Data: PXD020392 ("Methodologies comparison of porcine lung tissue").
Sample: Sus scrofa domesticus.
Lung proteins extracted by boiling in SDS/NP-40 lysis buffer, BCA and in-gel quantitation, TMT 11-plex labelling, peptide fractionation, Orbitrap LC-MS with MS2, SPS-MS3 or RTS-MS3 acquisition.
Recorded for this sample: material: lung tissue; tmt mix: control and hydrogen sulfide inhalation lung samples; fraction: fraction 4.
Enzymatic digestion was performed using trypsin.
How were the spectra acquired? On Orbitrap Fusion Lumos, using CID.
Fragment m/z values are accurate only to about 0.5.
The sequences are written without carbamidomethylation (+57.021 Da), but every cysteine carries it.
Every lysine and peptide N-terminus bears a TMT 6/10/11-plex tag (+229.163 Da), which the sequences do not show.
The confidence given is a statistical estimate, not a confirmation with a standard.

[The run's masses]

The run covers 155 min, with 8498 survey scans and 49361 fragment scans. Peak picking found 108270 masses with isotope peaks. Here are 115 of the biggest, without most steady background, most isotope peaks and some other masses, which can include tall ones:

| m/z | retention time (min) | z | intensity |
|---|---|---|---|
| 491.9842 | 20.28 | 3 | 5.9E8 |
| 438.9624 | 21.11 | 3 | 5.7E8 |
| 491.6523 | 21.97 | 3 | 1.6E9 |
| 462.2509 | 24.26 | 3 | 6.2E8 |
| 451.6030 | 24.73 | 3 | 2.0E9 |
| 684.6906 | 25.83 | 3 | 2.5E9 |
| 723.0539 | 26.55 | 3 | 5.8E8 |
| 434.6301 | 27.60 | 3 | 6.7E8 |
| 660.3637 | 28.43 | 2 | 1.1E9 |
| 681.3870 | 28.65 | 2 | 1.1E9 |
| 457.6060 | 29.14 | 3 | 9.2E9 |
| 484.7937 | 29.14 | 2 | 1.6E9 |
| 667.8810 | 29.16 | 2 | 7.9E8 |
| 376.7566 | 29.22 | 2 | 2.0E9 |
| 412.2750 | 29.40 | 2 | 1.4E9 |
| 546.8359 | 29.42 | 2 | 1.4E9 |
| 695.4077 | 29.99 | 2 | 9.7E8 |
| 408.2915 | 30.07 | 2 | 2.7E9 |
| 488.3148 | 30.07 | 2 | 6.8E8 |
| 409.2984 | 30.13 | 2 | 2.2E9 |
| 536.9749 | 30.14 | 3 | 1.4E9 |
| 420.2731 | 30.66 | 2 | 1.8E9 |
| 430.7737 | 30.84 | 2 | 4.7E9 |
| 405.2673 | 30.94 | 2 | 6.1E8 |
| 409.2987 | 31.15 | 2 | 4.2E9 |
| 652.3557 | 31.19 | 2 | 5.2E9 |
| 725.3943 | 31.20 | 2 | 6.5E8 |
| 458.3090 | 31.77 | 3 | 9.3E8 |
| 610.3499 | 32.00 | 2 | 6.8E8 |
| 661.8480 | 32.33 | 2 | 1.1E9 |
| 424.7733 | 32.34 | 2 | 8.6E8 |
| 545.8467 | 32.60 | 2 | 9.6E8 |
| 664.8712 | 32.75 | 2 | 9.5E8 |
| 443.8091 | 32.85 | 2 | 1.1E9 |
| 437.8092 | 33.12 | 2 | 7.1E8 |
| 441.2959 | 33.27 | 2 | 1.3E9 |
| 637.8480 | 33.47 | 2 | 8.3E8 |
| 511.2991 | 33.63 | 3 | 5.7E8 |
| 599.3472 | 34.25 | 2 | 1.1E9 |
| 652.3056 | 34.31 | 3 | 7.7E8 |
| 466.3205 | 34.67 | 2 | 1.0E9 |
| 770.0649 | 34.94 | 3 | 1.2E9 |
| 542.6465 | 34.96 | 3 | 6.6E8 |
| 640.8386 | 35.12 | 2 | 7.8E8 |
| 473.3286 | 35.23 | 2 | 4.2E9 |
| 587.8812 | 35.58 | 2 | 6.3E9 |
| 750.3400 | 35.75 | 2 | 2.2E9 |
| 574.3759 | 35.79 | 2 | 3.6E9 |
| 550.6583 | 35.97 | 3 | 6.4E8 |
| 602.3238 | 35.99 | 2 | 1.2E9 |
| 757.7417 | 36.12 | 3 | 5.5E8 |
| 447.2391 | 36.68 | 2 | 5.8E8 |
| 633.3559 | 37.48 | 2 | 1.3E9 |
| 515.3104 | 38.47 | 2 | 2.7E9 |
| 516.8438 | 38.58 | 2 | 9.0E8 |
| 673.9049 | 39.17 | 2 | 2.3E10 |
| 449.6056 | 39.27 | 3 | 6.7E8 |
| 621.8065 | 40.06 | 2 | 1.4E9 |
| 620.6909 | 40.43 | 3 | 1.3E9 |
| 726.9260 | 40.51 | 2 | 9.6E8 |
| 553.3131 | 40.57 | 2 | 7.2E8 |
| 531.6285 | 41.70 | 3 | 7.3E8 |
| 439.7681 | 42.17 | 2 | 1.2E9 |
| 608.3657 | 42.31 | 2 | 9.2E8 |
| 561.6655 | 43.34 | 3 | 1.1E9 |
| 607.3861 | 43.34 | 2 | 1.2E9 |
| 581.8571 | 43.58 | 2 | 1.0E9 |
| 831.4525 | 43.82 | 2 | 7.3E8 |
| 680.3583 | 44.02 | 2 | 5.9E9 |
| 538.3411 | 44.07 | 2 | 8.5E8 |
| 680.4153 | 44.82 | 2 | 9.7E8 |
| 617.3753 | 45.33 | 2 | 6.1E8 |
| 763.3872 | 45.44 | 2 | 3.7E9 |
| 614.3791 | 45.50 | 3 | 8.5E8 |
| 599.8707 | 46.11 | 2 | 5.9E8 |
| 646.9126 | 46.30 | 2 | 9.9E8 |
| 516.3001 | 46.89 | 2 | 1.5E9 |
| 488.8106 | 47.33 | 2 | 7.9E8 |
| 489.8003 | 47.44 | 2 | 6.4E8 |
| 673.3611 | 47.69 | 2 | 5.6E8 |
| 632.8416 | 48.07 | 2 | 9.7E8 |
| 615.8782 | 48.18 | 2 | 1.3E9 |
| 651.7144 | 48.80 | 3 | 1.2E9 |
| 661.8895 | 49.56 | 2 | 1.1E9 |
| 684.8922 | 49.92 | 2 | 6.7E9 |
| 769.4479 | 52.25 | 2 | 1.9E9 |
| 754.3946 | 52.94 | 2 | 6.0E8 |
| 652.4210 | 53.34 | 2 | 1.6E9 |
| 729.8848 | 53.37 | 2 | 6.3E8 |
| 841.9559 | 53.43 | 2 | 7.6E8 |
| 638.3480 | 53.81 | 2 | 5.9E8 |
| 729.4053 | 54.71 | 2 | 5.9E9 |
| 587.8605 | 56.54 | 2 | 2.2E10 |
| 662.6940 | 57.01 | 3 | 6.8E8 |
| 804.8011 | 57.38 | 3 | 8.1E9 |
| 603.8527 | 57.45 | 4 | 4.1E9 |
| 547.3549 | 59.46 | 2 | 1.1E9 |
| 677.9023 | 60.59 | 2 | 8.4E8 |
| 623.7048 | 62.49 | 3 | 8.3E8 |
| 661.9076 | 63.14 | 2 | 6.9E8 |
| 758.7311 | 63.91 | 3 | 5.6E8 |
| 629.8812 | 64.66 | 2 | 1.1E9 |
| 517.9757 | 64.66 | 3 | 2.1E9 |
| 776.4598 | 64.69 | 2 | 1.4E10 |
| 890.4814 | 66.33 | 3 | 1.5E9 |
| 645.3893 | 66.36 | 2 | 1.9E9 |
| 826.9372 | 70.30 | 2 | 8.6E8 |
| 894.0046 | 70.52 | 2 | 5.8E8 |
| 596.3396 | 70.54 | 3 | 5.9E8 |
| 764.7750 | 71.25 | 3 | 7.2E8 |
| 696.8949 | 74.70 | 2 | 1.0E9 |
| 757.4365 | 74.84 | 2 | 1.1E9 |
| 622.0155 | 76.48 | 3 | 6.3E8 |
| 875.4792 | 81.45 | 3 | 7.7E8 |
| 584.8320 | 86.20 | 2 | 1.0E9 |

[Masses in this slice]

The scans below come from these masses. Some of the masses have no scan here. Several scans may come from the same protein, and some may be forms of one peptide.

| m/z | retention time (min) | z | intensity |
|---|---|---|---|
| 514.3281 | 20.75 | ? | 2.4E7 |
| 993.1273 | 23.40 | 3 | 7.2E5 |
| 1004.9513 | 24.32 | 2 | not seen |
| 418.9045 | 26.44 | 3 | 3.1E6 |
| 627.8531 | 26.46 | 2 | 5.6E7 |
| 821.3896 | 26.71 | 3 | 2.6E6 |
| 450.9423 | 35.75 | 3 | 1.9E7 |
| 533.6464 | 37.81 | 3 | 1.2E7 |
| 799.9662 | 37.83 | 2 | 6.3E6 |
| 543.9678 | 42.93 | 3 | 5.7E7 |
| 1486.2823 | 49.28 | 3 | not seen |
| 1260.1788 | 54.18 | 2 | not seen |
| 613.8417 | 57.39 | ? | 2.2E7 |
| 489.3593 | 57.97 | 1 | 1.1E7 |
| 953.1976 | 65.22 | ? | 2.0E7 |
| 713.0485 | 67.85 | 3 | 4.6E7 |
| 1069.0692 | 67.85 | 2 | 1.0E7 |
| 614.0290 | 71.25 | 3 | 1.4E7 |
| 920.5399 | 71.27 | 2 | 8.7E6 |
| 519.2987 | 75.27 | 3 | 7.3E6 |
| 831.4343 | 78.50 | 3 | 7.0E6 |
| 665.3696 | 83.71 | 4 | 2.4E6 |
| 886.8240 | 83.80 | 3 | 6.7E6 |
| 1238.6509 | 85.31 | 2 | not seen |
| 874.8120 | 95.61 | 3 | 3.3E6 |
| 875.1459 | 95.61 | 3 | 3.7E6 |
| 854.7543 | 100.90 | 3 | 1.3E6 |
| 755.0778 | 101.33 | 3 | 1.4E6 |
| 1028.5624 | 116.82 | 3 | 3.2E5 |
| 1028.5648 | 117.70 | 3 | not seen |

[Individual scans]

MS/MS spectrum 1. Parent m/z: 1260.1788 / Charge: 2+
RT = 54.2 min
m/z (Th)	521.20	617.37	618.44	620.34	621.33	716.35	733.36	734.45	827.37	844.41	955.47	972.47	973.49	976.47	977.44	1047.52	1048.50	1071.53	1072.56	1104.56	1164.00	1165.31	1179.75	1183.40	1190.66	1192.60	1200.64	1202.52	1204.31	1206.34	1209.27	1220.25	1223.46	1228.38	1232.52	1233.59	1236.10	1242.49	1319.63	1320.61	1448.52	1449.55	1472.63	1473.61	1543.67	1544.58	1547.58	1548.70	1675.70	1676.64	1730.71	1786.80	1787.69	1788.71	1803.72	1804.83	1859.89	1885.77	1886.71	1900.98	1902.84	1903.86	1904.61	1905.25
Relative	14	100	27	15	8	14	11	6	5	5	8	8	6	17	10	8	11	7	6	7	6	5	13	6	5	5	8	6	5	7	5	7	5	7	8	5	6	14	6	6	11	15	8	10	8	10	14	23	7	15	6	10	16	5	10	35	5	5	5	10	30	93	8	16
Ions assigned: 617.37 y4, 716.35 y5 +V, 844.41 y6 +Q, 972.47 y7 +Q, 1071.53 y8 +V, 1200.64 y9 +E, 1472.63 y12 +GSQ, 1543.67 y13 +A, 1786.80 y16 +GGE, 521.20 b3 +GYA, 620.34 b4 +V, 733.36 b5 +L, 976.47 b8 +GGE, 1047.52 b9 +A, 1104.56 b10 +G, 1319.63 b12 +SQ, 1448.52 b13 +E, 1547.58 b14 +V, 1675.70 b15 +Q, 1803.72 b16 +Q, 1902.84 b17 +V, 827.37 y6-NH3, 955.47 y7-NH3, 1885.77 b17-NH3, 618.44 y4 isotope, 621.33 b4 isotope, 734.45 b5 isotope, 977.44 b8 isotope, 1320.61 b12 isotope, 1886.71 b17-NH3 isotope
Peptide call: GYAVLGGEAGSQEVQQVPGSK
Posterior probability: 99%
Protein: Fatty acid synthase (A0A4X1U8L3)

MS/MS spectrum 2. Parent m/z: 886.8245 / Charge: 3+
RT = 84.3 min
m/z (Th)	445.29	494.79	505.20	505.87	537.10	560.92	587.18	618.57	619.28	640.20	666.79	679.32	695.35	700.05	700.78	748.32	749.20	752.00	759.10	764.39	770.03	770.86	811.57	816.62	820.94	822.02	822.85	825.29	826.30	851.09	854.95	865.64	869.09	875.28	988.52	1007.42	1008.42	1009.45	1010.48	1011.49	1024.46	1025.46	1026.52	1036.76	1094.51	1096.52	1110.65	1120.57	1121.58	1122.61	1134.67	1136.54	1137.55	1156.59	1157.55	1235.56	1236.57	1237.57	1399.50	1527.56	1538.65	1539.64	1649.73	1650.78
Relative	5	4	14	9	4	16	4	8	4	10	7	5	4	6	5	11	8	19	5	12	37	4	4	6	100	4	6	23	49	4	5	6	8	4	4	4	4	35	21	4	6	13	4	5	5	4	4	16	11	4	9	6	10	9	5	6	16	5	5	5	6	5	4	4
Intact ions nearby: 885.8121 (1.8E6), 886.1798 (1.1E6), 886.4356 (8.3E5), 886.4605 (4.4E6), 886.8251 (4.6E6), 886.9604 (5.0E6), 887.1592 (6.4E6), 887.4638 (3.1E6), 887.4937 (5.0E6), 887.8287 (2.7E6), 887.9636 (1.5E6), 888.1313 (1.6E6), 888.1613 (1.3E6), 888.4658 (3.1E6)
Ions assigned: 587.18 y5, 1009.45 y9, 505.20 y9 2+, 1156.59 y10 +F, 1538.65 y14, 770.03 y14 2+, 1120.57 b9, 560.92 b9 2+, 666.79 b11 2+ +PN(+0.98), 695.35 b12 2+ +G, 752.00 b13 2+ +L, 1649.73 b14 +F, 825.29 b14 2+, 1036.76 b18 2+, 988.52 b8-H2O, 1010.48 y9 isotope, 1121.58 b9 isotope, 1157.55 y10 isotope, 1539.64 y14 isotope, 1650.78 b14 isotope
Peptide call: LHLAGVSVNPN(+0.98)GLFPPVEFPAPR
Posterior probability: 85%
Protein: Fatty acid synthase (A0A4X1U8L3)

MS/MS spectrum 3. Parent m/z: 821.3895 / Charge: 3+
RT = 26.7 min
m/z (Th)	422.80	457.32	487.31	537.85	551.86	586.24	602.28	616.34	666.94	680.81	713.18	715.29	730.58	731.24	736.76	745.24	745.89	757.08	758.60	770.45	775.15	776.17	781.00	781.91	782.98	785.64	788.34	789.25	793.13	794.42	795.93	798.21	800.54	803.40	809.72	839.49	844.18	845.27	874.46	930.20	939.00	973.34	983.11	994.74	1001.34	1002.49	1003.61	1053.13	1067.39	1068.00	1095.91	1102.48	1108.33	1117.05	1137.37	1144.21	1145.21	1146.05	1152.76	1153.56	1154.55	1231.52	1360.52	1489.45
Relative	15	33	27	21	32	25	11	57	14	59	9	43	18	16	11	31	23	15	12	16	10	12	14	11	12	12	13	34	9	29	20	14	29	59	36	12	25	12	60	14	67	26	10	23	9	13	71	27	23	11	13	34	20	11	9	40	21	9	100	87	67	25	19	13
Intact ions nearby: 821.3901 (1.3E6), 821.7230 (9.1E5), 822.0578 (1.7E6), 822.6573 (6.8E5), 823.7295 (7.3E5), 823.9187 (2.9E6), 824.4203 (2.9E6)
Ions assigned: 457.32 y4, 586.24 y5 +E, 844.18 y7 +EE, 1489.45 y12, 1053.13 y15 2+ +KEE, 939.00 b11 2+, 1003.61 b12 2+ +E, 1067.39 b13 2+ +Q, 1095.91 b14 2+ +G, 1144.21 b15 2+ +P, 422.80 b3 2+ or y7 2+, 487.31 y8 2+ or b4 2+, 551.86 y9 2+ or b5 2+, 616.34 y10 2+ or b6 2+, 680.81 y11 2+ or b7 2+, 715.29 y6 or b2, 745.24 y12 2+ or b8 2+, 809.72 y13 2+ or b9 2+, 874.46 y14 2+ or b10 2+, 973.34 y8 or b4, 1102.48 b5 or y9, 1231.52 b6 or y10, 1360.52 y11 or b7, 845.27 y7 isotope
Peptide call: QKEEEEEEEEEEQGPR
Posterior probability: 99%
Protein: Pleckstrin homology domain-containing family F member 1 (PLEKHF1, A0A8D2C1Q6)

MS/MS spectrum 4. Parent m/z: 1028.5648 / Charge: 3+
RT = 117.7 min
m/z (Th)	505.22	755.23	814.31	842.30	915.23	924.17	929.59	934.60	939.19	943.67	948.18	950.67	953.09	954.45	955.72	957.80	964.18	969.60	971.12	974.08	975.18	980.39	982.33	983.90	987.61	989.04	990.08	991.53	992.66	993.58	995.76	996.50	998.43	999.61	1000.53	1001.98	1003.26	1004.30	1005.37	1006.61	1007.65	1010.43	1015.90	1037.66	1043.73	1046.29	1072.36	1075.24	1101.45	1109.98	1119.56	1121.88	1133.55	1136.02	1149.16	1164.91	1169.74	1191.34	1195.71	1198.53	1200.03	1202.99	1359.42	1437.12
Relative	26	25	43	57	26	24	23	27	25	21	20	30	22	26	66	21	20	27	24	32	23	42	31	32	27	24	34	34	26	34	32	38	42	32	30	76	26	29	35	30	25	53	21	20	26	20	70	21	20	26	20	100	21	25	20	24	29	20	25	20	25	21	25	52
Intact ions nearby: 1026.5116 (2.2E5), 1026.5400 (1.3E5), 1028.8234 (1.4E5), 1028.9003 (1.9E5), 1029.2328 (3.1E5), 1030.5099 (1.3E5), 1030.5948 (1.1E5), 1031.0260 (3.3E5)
Ions assigned: 505.22 y2 +EK, 755.23 y4 +SY, 842.30 y5 +S, 998.43 y7 +GV, 1136.02 y18 2+, 814.31 b6, 929.59 b15 2+, 1043.73 b17 2+ +DL, 1072.36 b18 2+ +G, 1121.88 b19 2+ +V, 1164.91 b20 2+ +S, 999.61 y7 isotope
Peptide call: ITGSILPFLDESLLEDLGVSSYEK
Posterior probability: 60%
Protein: Deoxynucleoside triphosphate triphosphohydrolase SAMHD1 (SAMHD1, A0A8D1KSI6), if the peptide is right

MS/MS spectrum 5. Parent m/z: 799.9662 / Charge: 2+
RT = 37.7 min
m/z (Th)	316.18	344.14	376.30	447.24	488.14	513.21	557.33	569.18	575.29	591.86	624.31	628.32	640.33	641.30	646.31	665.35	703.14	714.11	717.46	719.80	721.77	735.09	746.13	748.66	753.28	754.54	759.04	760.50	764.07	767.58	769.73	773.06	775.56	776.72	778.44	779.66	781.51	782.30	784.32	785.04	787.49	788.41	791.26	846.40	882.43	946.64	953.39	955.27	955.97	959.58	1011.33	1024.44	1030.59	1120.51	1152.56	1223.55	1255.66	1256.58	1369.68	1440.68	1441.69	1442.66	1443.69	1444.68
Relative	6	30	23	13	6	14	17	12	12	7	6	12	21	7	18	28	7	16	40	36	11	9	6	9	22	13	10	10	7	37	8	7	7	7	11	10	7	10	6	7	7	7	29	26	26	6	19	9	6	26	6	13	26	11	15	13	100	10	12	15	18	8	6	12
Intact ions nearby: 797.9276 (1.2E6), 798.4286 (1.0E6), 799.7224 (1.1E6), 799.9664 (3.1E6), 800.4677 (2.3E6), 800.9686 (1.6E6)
Ions assigned: 376.30 y1 +K, 447.24 y2 +A, 575.29 y3 +Q, 646.31 y4 +A, 717.46 y5 +A, 846.40 y6 +E, 959.58 y7 +L, 1030.59 y8 +A, 1255.66 y10 +PQ, 344.14 b1 +N, 569.18 b3 +PQ, 640.33 b4 +A, 753.28 b5 +L, 882.43 b6 +E, 953.39 b7 +A, 1024.44 b8 +A, 1152.56 b9 +Q, 1223.55 b10 +A, 557.33 y3-H2O, 316.18 a1, 628.32 y4-H2O or y10 2+, 641.30 b4 isotope, 1256.58 y10 isotope
Peptide call: NPQALEAAQAK
Posterior probability: 99%
Protein: Fatty acid synthase (A0A4X1U8L3)

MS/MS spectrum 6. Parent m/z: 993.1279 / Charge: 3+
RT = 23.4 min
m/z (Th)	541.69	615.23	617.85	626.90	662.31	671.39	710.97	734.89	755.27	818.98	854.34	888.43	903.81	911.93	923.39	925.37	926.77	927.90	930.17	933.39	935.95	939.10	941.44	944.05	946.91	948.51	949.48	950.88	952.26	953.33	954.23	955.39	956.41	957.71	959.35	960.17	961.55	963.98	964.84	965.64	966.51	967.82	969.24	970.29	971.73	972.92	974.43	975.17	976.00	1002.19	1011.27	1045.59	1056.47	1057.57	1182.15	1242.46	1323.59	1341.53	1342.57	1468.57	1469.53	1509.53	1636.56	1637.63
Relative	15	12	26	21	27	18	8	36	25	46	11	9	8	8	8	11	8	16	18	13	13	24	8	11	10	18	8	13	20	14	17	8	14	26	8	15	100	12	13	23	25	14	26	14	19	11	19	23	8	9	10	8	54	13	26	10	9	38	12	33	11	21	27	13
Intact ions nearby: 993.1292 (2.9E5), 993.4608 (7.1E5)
Ions assigned: 615.23 y7, 888.43 y10 +SGE, 959.35 y11 +A, 1056.47 y12 +P, 1242.46 y14 +GE, 1468.57 y16 +PE, 734.89 y16 2+, 1636.56 y18 +PA, 818.98 y18 2+, 948.51 y21 2+ +STA, 541.69 b10 2+, 1341.53 b13 +STA, 671.39 b13 2+, 1509.53 b15 +PA, 755.27 b15 2+, 961.55 b19 2+, 1045.59 b21 2+ +PA, 1182.15 b24 2+ +SGE, 1323.59 b13-H2O, 925.37 a9, 854.34 y19 2+ or a8, 1057.57 y12 isotope, 1342.57 b13 isotope, 1469.53 y16 isotope, 1637.63 y18 isotope
Peptide call: ASHGEGGGAESTAPAPEGEPASGEPAAGSGR
Posterior probability: 90%
Protein: Flt3-interacting zinc finger protein 1 (FIZ1, A0A4X1U789)

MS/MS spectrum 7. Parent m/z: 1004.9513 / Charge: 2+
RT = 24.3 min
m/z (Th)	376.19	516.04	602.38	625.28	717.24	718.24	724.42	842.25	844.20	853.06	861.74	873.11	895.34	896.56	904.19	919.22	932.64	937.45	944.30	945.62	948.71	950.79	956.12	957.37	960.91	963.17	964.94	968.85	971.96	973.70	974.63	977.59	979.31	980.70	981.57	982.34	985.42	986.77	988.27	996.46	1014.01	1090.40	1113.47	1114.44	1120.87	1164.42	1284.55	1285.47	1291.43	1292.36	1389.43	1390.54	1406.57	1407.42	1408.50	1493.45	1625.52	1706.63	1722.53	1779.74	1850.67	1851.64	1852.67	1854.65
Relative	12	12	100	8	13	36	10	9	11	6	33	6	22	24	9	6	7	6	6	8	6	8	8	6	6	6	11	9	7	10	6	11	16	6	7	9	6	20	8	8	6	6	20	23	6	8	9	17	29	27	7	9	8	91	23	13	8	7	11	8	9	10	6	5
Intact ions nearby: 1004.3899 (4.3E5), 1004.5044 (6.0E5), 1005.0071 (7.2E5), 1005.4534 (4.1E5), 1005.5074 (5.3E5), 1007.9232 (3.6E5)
Ions assigned: 376.19 y1 +K, 602.38 y3 +PE, 717.24 y4 +D, 919.22 y6 +SD, 1291.43 y10, 1406.57 y11 +D, 1493.45 y12 +S, 1722.53 y14 +ND, 861.74 y14 2+, 516.04 b3 +GND, 718.24 b5 +SD, 904.19 b7 +GE, 1090.40 b9 +GE, 1407.42 b12 +SDD, 944.30 b8-NH3, 1408.50 b12 isotope
Peptide call: GNDSDGEGESDDPEK
Posterior probability: 99%
Protein: vesicle-fusing ATPase (VPS4B, A0A287BA12)

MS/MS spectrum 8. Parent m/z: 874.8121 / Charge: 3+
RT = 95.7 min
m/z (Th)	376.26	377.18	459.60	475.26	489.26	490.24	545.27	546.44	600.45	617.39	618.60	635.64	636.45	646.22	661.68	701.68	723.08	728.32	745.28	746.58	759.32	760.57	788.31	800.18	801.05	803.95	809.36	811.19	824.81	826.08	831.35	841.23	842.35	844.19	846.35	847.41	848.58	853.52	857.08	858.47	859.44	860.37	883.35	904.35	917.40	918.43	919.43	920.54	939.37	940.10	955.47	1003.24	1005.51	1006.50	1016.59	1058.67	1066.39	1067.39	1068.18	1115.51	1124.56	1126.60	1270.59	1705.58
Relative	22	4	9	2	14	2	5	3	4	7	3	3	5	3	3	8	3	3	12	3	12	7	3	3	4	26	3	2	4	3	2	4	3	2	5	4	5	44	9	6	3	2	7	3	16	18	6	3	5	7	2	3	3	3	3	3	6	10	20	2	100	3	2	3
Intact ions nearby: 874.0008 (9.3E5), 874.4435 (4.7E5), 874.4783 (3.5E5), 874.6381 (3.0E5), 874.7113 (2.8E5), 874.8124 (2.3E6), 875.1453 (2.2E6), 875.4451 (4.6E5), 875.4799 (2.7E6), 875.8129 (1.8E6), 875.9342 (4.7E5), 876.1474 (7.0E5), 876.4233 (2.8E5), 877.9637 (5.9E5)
Ions assigned: 376.26 y1 +K, 489.26 y2 +L, 617.39 y3 +Q, 858.47 y5 +LQ, 1005.51 y6 +F, 545.27 b3 +DTV, 646.22 b4 +T, 759.32 b5 +I, 846.35 b6 +S, 1270.59 b11, 701.68 b12 2+ +M, 809.36 b14 2+ +SE, 939.37 b16 2+ +FL, 1067.39 b18 2+ +QQ, 1124.56 b19 2+ +L, 728.32 y4-NH3, 745.28 y4 or b13 2+, 377.18 y1 isotope, 490.24 y2 isotope, 859.44 y5 isotope
Peptide call: DTVTISGPQAAMSEFLQQLK
Posterior probability: 99%
Protein: Fatty acid synthase (A0A4X1U8L3)

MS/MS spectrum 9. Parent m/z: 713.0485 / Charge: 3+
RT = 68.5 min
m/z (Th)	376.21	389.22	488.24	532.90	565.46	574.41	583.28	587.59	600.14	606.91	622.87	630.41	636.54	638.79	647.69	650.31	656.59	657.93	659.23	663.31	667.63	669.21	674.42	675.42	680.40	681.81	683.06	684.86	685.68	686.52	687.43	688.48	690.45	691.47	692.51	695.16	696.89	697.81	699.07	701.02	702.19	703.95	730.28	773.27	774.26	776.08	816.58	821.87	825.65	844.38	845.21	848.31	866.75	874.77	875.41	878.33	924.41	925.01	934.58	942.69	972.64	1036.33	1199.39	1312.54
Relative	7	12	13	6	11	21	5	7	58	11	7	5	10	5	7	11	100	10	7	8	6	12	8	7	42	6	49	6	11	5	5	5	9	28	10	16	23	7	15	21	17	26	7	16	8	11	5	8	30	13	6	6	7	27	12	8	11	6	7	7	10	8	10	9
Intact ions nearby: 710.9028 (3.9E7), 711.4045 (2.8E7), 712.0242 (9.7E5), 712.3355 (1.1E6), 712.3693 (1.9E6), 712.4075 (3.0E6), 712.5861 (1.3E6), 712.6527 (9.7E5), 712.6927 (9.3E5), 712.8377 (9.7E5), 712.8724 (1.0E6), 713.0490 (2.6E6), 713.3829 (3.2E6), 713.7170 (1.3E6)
Ions assigned: 389.22 y3 +VDR, 488.24 y4 +V, 773.27 y7 +ADV, 844.38 y8 +A, 972.64 y9 +Q, 848.31 b5, 583.28 b8 2+ +DTT, 683.06 b10 2+ +QA, 776.08 b12 2+ +AD, 825.65 b13 2+ +V, 874.77 b14 2+ +V, 924.41 b15 2+ +V, 574.41 b8-H2O 2+, 774.26 y7 isotope, 845.21 y8 isotope
Peptide call: LYTLQDTTQAADVVVDR
Posterior probability: 90%
Protein: Fatty acid synthase (A0A4X1U8L3)

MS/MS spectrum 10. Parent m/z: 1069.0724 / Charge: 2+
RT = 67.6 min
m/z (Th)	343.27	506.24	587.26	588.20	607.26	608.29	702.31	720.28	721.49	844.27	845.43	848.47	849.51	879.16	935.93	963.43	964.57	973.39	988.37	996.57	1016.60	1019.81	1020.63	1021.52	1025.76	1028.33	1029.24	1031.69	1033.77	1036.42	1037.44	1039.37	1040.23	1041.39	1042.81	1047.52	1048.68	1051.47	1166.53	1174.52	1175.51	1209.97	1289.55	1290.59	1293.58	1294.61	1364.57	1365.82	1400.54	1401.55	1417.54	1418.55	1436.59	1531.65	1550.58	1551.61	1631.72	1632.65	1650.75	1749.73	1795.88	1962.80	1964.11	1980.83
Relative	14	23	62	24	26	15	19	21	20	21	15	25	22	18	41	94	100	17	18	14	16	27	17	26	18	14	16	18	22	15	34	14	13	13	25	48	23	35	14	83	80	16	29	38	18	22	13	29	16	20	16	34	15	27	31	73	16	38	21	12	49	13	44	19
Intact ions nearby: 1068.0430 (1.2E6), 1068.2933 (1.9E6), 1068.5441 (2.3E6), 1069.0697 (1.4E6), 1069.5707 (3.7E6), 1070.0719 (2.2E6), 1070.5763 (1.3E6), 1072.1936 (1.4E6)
Ions assigned: 587.26 y5, 844.27 y8 +AAD, 1174.52 y11 +TTQ, 1289.55 y12 +D, 1417.54 y13 +Q, 1631.72 y15 +TL, 343.27 b1 +L, 506.24 b2 +Y, 607.26 b3 +T, 720.28 b4 +L, 848.47 b5 +Q, 963.43 b6 +D, 1293.58 b9 +TTQ, 1364.57 b10 +A, 1550.58 b12 +AD, 1962.80 b16, 1400.54 y13-NH3, 1047.52 b7-NH3, 1036.42 a7, 702.31 y6 or b4-H2O, 588.20 y5 isotope, 1048.68 b7-NH3 isotope
Peptide call: LYTLQDTTQAADVVVDR
Posterior probability: 99%
Protein: Fatty acid synthase (A0A4X1U8L3)

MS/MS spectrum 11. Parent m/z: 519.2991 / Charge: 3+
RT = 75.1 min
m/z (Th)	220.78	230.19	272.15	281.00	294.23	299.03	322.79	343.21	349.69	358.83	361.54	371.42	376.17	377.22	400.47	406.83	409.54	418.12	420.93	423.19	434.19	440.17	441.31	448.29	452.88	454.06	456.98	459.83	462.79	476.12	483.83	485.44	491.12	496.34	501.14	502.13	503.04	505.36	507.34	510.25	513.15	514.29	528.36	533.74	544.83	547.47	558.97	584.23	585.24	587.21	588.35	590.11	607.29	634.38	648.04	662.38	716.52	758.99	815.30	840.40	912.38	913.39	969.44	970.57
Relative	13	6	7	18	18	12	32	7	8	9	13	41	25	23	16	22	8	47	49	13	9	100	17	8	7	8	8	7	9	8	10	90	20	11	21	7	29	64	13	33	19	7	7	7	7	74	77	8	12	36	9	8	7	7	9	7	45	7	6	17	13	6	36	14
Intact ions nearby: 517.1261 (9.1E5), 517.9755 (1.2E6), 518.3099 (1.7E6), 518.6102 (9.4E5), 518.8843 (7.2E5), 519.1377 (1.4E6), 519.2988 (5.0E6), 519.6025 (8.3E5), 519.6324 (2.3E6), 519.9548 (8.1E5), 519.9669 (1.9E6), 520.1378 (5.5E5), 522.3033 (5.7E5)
Relative to scan 2, this peptide measures about 1102.58 Da lighter. Shared peaks include that scan's y5 and y9 2+. Moved by the same mass, divided by the ion's charge: scan 2's b18 2+ to 485.44 (b7 2+ here).
Ions assigned: 272.15 y2 +PR, 343.21 y3 +A, 440.17 y4 +P, 220.78 y4 2+, 587.21 y5 +F, 294.23 y5 2+, 358.83 y6 2+ +E, 815.30 y7 +V, 912.38 y8 +P, 505.36 y9 2+ +P, 322.79 b4 2+, 840.40 b6 +PV, 420.93 b6 2+, 969.44 b7 +E, 485.44 b7 2+, 558.97 b8 2+ +F, 607.29 b9 2+ +P, 423.19 y4-NH3, 349.69 y6-H2O 2+, 496.34 y9-H2O 2+, 441.31 y4 isotope, 588.35 y5 isotope, 913.39 y8 isotope, 970.57 b7 isotope
Peptide call: GLFPPVEFPAPR
Posterior probability: 99%
Protein: Fatty acid synthase (A0A4X1U8L3)

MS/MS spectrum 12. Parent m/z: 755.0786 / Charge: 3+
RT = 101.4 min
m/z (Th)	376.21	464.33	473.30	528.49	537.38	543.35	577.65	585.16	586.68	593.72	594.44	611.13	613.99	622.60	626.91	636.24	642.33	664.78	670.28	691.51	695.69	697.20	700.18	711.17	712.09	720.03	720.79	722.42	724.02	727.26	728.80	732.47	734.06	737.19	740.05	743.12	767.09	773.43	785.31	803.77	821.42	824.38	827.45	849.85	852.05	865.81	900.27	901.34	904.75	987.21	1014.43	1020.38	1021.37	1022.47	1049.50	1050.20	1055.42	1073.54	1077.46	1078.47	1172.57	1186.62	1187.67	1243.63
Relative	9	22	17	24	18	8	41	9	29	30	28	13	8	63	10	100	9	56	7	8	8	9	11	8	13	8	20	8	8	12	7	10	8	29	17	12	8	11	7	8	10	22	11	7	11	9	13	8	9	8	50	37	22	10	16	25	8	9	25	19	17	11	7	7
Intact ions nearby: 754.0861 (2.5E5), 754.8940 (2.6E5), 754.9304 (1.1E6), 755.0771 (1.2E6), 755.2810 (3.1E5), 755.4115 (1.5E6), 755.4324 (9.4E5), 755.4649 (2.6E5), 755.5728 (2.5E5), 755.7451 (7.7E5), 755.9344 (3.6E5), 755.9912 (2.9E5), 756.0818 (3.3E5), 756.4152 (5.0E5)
Ions assigned: 464.33 y4, 611.13 y5 +F, 824.38 y8 +GGV, 1020.38 y10 +PV, 1077.46 y11 +G, 543.35 b3 +SLI, 773.43 b5 +TE, 1073.54 b8 +ATQ, 1186.62 b9 +L, 593.72 b9 2+, 1243.63 b10 +G, 622.60 b10 2+, 1014.43 b18 2+, 1049.50 b19 2+ +A, 740.05 b13-H2O 2+, 1021.37 y10 isotope, 1078.47 y11 isotope, 1187.67 b9 isotope
Peptide call: SLITEATQLGPVGGVFNLAM(+15.99)
Posterior probability: 90%
Protein: Fatty acid synthase (A0A4X1U8L3)

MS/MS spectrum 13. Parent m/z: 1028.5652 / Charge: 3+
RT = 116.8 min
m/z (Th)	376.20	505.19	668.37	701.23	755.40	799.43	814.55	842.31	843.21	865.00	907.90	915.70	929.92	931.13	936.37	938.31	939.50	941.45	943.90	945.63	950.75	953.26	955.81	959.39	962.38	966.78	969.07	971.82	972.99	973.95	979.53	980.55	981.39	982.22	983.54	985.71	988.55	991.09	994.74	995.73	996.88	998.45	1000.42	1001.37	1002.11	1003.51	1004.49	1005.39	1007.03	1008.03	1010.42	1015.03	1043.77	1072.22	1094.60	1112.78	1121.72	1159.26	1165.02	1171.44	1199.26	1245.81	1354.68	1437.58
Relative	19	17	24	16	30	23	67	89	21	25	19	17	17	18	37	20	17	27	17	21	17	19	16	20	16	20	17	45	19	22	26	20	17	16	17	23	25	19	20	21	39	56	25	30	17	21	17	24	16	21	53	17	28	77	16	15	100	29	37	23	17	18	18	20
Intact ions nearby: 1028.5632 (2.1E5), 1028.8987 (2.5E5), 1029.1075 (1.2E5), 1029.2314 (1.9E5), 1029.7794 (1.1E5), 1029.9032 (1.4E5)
Ions assigned: 376.20 y1 +K, 505.19 y2 +E, 668.37 y3 +Y, 755.40 y4 +S, 842.31 y5 +S, 941.45 y6 +V, 998.45 y7 +G, 814.55 b6, 865.00 b14 2+, 1043.77 b17 2+ +EDL, 1072.22 b18 2+ +G, 1121.72 b19 2+ +V, 1165.02 b20 2+ +S, 1354.68 b23 2+ +SYE, 799.43 b13-H2O 2+, 1112.78 b19-H2O 2+, 843.21 y5 isotope
Peptide call: ITGSILPFLDESLLEDLGVSSYEK
Posterior probability: 90%
Protein: Deoxynucleoside triphosphate triphosphohydrolase SAMHD1 (SAMHD1, A0A8D1KSI6)

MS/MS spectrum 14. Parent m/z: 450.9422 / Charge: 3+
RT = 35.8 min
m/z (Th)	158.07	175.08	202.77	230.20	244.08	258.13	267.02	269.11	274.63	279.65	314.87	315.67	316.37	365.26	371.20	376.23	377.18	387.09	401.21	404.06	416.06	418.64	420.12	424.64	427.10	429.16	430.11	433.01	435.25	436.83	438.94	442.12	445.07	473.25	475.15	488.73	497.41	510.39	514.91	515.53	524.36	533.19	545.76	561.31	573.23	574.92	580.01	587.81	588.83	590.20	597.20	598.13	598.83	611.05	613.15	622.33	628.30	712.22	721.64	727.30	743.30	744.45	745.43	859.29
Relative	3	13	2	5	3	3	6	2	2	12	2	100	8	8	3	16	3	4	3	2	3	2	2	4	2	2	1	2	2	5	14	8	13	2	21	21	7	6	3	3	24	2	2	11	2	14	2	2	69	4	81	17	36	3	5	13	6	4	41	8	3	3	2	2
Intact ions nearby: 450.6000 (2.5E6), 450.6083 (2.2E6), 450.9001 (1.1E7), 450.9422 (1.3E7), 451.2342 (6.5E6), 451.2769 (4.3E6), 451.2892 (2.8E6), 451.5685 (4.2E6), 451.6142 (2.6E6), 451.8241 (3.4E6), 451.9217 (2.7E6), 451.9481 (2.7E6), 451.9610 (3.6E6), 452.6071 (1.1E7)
Ions assigned: 376.23 y1 +K, 475.15 y2 +V, 622.33 y3 +F, 721.64 y4 +V, 418.64 y5 2+ +D, 258.13 b2 2+ +RE, 315.67 b3 2+ +D, 365.26 b4 2+ +V, 438.94 b5 2+ +F, 488.73 b6 2+ +V, 445.07 parent-H2O 3+, 377.18 y1 isotope
Peptide call: REDVFVK
Posterior probability: 99%
Protein: Fatty acid synthase (A0A4X1U8L3)

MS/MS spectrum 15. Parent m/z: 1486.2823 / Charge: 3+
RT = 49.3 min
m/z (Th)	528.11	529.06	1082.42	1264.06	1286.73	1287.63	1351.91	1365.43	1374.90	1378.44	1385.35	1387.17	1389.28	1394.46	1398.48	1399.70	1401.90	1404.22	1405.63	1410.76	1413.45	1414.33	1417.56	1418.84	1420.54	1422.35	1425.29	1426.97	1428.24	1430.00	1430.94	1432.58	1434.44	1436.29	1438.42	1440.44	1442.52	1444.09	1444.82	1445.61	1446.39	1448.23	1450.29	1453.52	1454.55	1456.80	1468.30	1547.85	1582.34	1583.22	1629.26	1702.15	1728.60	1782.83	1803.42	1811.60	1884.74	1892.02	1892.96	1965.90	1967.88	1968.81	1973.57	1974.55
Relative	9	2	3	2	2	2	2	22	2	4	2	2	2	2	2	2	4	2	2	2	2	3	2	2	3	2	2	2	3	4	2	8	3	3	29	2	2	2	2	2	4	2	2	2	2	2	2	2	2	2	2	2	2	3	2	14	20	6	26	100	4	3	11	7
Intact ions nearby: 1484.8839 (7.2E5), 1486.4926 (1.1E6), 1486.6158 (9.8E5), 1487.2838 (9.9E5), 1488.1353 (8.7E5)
Ions assigned: no assignments
Peptide call: none found

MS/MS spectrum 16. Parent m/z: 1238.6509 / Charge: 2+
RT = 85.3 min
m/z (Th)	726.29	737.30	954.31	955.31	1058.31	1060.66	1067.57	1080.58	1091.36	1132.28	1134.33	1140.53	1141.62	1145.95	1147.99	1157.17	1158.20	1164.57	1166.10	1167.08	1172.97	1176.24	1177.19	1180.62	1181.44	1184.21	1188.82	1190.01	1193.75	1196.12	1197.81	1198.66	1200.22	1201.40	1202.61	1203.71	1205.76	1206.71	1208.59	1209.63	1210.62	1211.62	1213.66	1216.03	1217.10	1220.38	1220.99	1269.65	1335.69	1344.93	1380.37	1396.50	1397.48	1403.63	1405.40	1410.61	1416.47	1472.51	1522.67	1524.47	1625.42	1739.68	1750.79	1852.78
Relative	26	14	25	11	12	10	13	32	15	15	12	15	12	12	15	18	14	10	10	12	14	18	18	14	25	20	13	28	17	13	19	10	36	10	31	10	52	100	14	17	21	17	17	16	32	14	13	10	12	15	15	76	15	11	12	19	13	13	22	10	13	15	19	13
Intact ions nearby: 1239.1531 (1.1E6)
Ions assigned: 726.29 y6, 954.31 y8 +LD, 1200.22 y10 +MD, 1396.50 y12 +PV, 1524.47 y13 +Q, 1739.68 y15 +NT, 1852.78 y16 +L, 1067.57 y19 2+ +PAL, 737.30 b5, 1080.58 b8 +NTQ, 1522.67 b12, 1750.79 b14 +LD, 955.31 y8 isotope, 1201.40 y10 isotope, 1397.48 y12 isotope
Peptide call: IPALLNTQPVMDLDYTATDR
Posterior probability: 90%
Protein: Fatty acid synthase (A0A4X1U8L3)

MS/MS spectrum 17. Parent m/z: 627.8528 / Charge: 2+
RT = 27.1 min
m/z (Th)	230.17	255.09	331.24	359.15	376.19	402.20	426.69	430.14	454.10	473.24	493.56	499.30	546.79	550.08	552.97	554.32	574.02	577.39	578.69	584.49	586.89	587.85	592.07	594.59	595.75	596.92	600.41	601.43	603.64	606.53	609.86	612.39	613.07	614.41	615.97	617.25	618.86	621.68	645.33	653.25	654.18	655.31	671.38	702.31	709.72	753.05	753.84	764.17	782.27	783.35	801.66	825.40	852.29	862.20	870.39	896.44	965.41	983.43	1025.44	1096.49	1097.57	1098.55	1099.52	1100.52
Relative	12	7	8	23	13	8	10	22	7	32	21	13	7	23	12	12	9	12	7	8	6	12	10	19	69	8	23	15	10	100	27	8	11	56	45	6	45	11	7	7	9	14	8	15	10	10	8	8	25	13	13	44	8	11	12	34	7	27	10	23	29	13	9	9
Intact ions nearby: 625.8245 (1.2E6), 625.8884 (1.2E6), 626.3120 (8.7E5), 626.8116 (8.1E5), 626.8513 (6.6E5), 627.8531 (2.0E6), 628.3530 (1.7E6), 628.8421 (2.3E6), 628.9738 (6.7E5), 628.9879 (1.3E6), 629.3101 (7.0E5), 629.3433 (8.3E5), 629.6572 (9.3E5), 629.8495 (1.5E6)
Ions assigned: 600.41 y5, 825.40 y7 +PQ, 896.44 y8 +A, 359.15 b1 +E, 430.14 b2 +A, 655.31 b4 +PQ, 870.39 b6 +QS, 983.43 b7 +L, 255.09 y2-NH3, 454.10 y4-H2O, 852.29 b6-H2O, 965.41 b7-H2O, 331.24 a1, 402.20 a2, 499.30 a3, 618.86 parent-H2O 2+
Peptide call: EAPQQSLPR
Posterior probability: 99%
Protein: Fatty acid synthase (A0A4X1U8L3)

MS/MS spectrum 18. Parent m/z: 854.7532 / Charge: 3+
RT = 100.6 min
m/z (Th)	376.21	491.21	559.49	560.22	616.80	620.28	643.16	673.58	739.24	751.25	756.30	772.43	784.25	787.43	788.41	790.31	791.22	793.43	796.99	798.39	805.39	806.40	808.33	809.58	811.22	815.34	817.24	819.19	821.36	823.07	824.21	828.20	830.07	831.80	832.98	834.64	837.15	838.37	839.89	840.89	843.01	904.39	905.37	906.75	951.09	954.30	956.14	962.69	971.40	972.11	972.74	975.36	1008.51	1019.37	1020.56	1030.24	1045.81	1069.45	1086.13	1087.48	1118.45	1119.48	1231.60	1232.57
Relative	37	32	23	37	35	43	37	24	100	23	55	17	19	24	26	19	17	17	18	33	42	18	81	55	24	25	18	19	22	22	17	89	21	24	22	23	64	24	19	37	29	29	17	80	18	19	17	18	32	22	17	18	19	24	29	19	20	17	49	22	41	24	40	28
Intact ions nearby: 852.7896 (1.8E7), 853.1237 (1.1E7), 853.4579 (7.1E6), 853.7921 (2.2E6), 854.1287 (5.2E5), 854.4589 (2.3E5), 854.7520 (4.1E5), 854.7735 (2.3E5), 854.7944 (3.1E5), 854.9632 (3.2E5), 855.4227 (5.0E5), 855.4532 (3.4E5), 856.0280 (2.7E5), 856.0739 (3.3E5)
Ions assigned: 376.21 y1 +K, 491.21 y2 +D, 620.28 y3 +E, 751.25 y4 +M, 808.33 y5 +G, 971.40 y6 +Y, 772.43 y11 2+, 830.07 y12 2+ +D, 805.39 b5, 904.39 b6 +V, 1019.37 b7 +D, 1118.45 b8 +V, 1231.60 b9 +I, 616.80 b9 2+, 673.58 b10 2+ +N, 739.24 b11 2+ +M, 906.75 b14 2+ +DYG, 972.11 b15 2+ +M, 790.31 y5-H2O, 1069.45 y7-NH3, 787.43 b12-H2O 2+ or b5-H2O, 806.40 b5 isotope, 905.37 b6 isotope, 1119.48 b8 isotope, 1232.57 b9 isotope
Peptide call: AEDFIVDVINMDYGMEDK
Posterior probability: 99%
Protein: Deoxynucleoside triphosphate triphosphohydrolase SAMHD1 (SAMHD1, A0A8D1KSI6)

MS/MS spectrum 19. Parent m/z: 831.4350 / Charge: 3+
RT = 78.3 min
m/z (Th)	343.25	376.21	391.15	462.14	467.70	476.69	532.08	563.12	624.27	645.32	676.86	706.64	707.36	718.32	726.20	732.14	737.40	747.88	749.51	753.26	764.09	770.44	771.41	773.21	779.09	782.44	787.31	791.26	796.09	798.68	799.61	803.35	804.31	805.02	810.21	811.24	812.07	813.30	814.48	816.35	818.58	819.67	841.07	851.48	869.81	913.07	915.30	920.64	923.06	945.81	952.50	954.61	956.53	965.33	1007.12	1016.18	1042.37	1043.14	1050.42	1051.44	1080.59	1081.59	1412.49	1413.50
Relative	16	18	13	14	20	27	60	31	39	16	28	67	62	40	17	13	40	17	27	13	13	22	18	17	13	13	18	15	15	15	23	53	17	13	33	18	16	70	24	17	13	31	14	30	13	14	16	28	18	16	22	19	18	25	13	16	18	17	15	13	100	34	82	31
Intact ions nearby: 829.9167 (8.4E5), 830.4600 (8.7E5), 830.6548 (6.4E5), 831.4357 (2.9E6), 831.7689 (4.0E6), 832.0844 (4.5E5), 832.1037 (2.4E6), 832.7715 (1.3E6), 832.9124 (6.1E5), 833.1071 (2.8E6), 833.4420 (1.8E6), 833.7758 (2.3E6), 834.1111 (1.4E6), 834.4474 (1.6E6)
Compared with scan 16, the neutral mass is about 16.00 Da heavier. Shared peaks include scan 16's b5, b8 and y6. Shifted by that mass: that scan's y12 to 1412.49.
Ions assigned: 391.15 y3 +TDR, 462.14 y4 +A, 563.12 y5 +T, 726.20 y6 +Y, 1412.49 y12, 706.64 y12 2+, 343.25 b1 +I, 624.27 b4 +PAL, 737.40 b5 +L, 851.48 b6 +N, 952.50 b7 +T, 1080.59 b8 +Q, 965.33 b15 2+, 1016.18 b16 2+ +T, 956.53 b15-H2O 2+, 1007.12 b16-H2O 2+, 1081.59 b8 isotope, 1413.50 y12 isotope
Peptide call: IPALLNTQPVM(+15.99)DLDYTATDR
Posterior probability: 99%
Protein: Fatty acid synthase (A0A4X1U8L3)

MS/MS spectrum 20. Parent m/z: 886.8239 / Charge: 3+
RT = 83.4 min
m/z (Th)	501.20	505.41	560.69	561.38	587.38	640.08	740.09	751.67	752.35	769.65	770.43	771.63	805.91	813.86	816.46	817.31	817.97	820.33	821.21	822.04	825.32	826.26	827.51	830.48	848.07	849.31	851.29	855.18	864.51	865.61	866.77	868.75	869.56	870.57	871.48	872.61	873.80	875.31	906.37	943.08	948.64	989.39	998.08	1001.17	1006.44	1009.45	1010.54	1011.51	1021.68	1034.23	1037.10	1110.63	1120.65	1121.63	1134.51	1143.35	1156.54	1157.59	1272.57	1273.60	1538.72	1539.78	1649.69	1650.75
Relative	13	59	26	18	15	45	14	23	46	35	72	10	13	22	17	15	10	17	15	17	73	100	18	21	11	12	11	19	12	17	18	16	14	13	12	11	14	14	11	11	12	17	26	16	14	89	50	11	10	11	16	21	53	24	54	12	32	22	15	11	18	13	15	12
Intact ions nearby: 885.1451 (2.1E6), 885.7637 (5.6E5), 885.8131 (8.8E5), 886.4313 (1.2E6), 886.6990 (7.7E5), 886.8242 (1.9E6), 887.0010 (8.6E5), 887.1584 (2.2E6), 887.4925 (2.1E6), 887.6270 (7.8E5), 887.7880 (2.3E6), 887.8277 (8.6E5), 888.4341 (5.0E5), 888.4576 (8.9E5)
The same precursor as scan 2. Shared peaks include scan 2's b14, b14 2+, y5, y9, y9 2+, y10, y14 and y14 2+.
Ions assigned: 587.38 y5, 1009.45 y9, 505.41 y9 2+, 1156.54 y10 +F, 1538.72 y14, 769.65 y14 2+, 998.08 y19 2+, 820.33 b6, 1006.44 b8 +SV, 1120.65 b9 +N, 560.69 b9 2+, 752.35 b13 2+, 1649.69 b14 +F, 825.32 b14 2+, 873.80 b15 2+ +P, 816.46 b14-H2O 2+, 1010.54 y9 isotope, 1121.63 b9 isotope, 1157.59 y10 isotope, 1539.78 y14 isotope, 1650.75 b14 isotope
Peptide call: LHLAGVSVNPN(+0.98)GLFPPVEFPAPR
Posterior probability: 65%
Protein: Fatty acid synthase (A0A4X1U8L3), if the peptide is right

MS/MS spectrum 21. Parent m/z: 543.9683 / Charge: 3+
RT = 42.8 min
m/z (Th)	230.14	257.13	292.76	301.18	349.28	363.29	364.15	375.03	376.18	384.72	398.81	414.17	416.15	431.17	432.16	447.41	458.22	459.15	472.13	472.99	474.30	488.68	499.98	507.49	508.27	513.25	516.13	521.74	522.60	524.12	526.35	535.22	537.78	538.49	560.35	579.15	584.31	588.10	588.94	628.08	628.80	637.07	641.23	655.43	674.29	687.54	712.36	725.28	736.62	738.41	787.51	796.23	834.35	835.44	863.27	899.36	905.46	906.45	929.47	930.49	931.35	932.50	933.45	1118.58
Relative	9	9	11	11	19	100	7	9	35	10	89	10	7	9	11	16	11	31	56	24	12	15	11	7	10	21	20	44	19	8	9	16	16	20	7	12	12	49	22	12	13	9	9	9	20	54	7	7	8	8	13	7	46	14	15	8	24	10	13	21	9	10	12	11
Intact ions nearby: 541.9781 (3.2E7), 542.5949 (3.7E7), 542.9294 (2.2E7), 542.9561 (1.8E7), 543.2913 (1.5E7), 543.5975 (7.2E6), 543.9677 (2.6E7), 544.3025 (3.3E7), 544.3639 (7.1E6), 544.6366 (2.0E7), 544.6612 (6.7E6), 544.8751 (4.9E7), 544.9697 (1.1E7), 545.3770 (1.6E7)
Ions assigned: 375.03 y3 +LSR, 474.30 y4 +V, 687.54 y6 +VN, 834.35 y7 +F, 905.46 y8 +A, 637.07 y11 2+ +TEH, 459.15 b2 +QT, 725.28 b4 +EH, 363.29 b4 2+, 796.23 b5 +A, 398.81 b5 2+, 472.13 b6 2+ +F, 579.15 b8 2+ +VN, 431.17 a2, 560.35 a3, 521.74 y9 2+ or b7 2+, 588.10 y5 or b3, 835.44 y7 isotope, 906.45 y8 isotope
Peptide call: QTEHAFVNVLSR
Posterior probability: 99%
Protein: Fatty acid synthase (A0A4X1U8L3)

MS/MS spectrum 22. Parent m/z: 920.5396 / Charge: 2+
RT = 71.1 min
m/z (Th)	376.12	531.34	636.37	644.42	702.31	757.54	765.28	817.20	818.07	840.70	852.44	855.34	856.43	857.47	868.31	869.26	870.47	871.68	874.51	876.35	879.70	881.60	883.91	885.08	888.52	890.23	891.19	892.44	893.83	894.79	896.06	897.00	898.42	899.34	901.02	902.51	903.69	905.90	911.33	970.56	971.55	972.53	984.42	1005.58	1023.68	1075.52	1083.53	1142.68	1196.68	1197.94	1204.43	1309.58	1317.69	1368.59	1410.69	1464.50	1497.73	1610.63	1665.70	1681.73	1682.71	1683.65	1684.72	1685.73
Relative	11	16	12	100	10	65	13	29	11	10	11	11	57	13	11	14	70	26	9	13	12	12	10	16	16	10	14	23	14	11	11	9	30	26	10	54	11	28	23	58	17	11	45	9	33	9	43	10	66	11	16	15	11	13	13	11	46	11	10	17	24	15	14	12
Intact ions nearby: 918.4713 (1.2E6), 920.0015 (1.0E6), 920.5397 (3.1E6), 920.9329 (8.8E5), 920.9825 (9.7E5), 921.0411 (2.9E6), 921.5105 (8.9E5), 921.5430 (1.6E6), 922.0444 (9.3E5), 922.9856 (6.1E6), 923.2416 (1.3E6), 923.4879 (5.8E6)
Ions assigned: 870.47 y8, 984.42 y9 +N, 1083.53 y10 +V, 1196.68 y11 +L, 1410.69 y13 +TL, 1497.73 y14 +S, 531.34 b3 +LST, 757.54 b5 +LL, 856.43 b6 +V, 970.56 b7 +N, 852.44 y8-H2O, 644.42 b4 or y6, 857.47 b6 isotope, 971.55 b7 isotope
Peptide call: LSTLLVNPEGPTLTR
Posterior probability: 99%
Protein: Fatty acid synthase (A0A4X1U8L3)

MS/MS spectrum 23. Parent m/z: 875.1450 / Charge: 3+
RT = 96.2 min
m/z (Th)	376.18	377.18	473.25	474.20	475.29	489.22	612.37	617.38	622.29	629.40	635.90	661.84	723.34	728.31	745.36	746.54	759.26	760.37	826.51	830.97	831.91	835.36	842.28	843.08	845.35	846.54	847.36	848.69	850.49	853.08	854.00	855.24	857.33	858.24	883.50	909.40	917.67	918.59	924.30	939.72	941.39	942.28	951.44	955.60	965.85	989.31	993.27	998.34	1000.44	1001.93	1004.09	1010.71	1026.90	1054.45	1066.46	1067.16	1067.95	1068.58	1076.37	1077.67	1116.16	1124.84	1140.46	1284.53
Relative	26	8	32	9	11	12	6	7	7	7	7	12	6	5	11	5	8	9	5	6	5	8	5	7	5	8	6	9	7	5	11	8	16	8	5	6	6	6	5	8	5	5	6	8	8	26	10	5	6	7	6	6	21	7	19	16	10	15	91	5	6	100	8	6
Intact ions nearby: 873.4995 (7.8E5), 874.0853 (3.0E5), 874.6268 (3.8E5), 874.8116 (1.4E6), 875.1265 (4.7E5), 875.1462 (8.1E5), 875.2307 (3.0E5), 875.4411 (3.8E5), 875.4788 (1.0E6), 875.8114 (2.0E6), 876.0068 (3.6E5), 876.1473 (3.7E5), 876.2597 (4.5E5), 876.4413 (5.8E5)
Ions assigned: 376.18 y1 +K, 489.22 y2 +L, 617.38 y3 +Q, 745.36 y4 +Q, 989.31 y16 2+, 759.26 b5, 1000.44 b8 +SGP, 635.90 b11 2+ +QAA, 728.31 y4-NH3, 377.18 y1 isotope, 746.54 y4 isotope
Peptide call: DTVTISGPQAAMSEFLQQLK with an M+1 precursor
Posterior probability: 90%
Protein: Fatty acid synthase (A0A4X1U8L3)

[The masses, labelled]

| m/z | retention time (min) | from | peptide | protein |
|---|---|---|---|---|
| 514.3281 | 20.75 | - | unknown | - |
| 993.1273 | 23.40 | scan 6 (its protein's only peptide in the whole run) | ASHGEGGGAESTAPAPEGEPASGEPAAGSGR | FIZ1 (rests on one peptide) |
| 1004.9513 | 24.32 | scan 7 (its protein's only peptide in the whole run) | GNDSDGEGESDDPEK | VPS4B (rests on one peptide) |
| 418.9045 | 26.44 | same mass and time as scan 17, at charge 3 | EAPQQSLPR | Fatty acid synthase (A0A4X1U8L3) |
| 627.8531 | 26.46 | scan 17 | EAPQQSLPR | Fatty acid synthase (A0A4X1U8L3) |
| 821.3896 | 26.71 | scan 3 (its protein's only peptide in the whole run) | QKEEEEEEEEEEQGPR | PLEKHF1 (rests on one peptide) |
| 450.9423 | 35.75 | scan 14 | REDVFVK | Fatty acid synthase (A0A4X1U8L3) |
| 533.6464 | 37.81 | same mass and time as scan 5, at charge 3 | NPQALEAAQAK | Fatty acid synthase (A0A4X1U8L3) |
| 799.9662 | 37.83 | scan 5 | NPQALEAAQAK | Fatty acid synthase (A0A4X1U8L3) |
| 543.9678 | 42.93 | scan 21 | QTEHAFVNVLSR | Fatty acid synthase (A0A4X1U8L3) |
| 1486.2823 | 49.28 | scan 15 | unknown | - |
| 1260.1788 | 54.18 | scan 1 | GYAVLGGEAGSQEVQQVPGSK | Fatty acid synthase (A0A4X1U8L3) |
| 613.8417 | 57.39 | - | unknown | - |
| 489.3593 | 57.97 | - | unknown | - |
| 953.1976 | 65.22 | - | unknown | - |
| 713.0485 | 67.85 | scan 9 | LYTLQDTTQAADVVVDR | Fatty acid synthase (A0A4X1U8L3) |
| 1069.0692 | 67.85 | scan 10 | LYTLQDTTQAADVVVDR | Fatty acid synthase (A0A4X1U8L3) |
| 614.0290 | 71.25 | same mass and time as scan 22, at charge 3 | LSTLLVNPEGPTLTR | Fatty acid synthase (A0A4X1U8L3) |
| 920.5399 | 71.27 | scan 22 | LSTLLVNPEGPTLTR | Fatty acid synthase (A0A4X1U8L3) |
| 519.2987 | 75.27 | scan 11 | GLFPPVEFPAPR | Fatty acid synthase (A0A4X1U8L3) |
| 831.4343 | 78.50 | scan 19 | IPALLNTQPVM(+15.99)DLDYTATDR | Fatty acid synthase (A0A4X1U8L3) |
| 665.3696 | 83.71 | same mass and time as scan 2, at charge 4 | LHLAGVSVNPN(+0.98)GLFPPVEFPAPR | Fatty acid synthase (A0A4X1U8L3) |
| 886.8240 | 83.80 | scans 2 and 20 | LHLAGVSVNPN(+0.98)GLFPPVEFPAPR | Fatty acid synthase (A0A4X1U8L3) |
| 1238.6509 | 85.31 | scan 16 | IPALLNTQPVMDLDYTATDR | Fatty acid synthase (A0A4X1U8L3) |
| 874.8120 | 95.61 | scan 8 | DTVTISGPQAAMSEFLQQLK | Fatty acid synthase (A0A4X1U8L3) |
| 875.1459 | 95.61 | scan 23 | DTVTISGPQAAMSEFLQQLK with an M+1 precursor | Fatty acid synthase (A0A4X1U8L3) |
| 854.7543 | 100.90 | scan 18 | AEDFIVDVINMDYGMEDK | SAMHD1 |
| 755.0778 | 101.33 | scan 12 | SLITEATQLGPVGGVFNLAM(+15.99) | Fatty acid synthase (A0A4X1U8L3) |
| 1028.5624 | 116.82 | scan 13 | ITGSILPFLDESLLEDLGVSSYEK | SAMHD1 |
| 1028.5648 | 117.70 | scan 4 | ITGSILPFLDESLLEDLGVSSYEK (uncertain) | SAMHD1, if the peptide is right |

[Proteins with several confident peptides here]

- Scans 1, 2, 5, 8, 9, 10, 11, 12, 14, 16, 17, 19, 21, 22 and 23: 12 peptides of Fatty acid synthase (A0A4X1U8L3). These scans cover residues 469-489, 675-701, 831-853, 1096-1112, 1202-1210, 1286-1316, 1555-1566, 1982-2001 and 2248-2262 of its 2540 residues. Scan 20 may belong here too.
- Scans 13 and 18: 2 peptides of Deoxynucleoside triphosphate triphosphohydrolase SAMHD1 (SAMHD1, A0A8D1KSI6). These scans cover residues 73-96 and 496-513 of its 627 residues. Scan 4 may belong here too.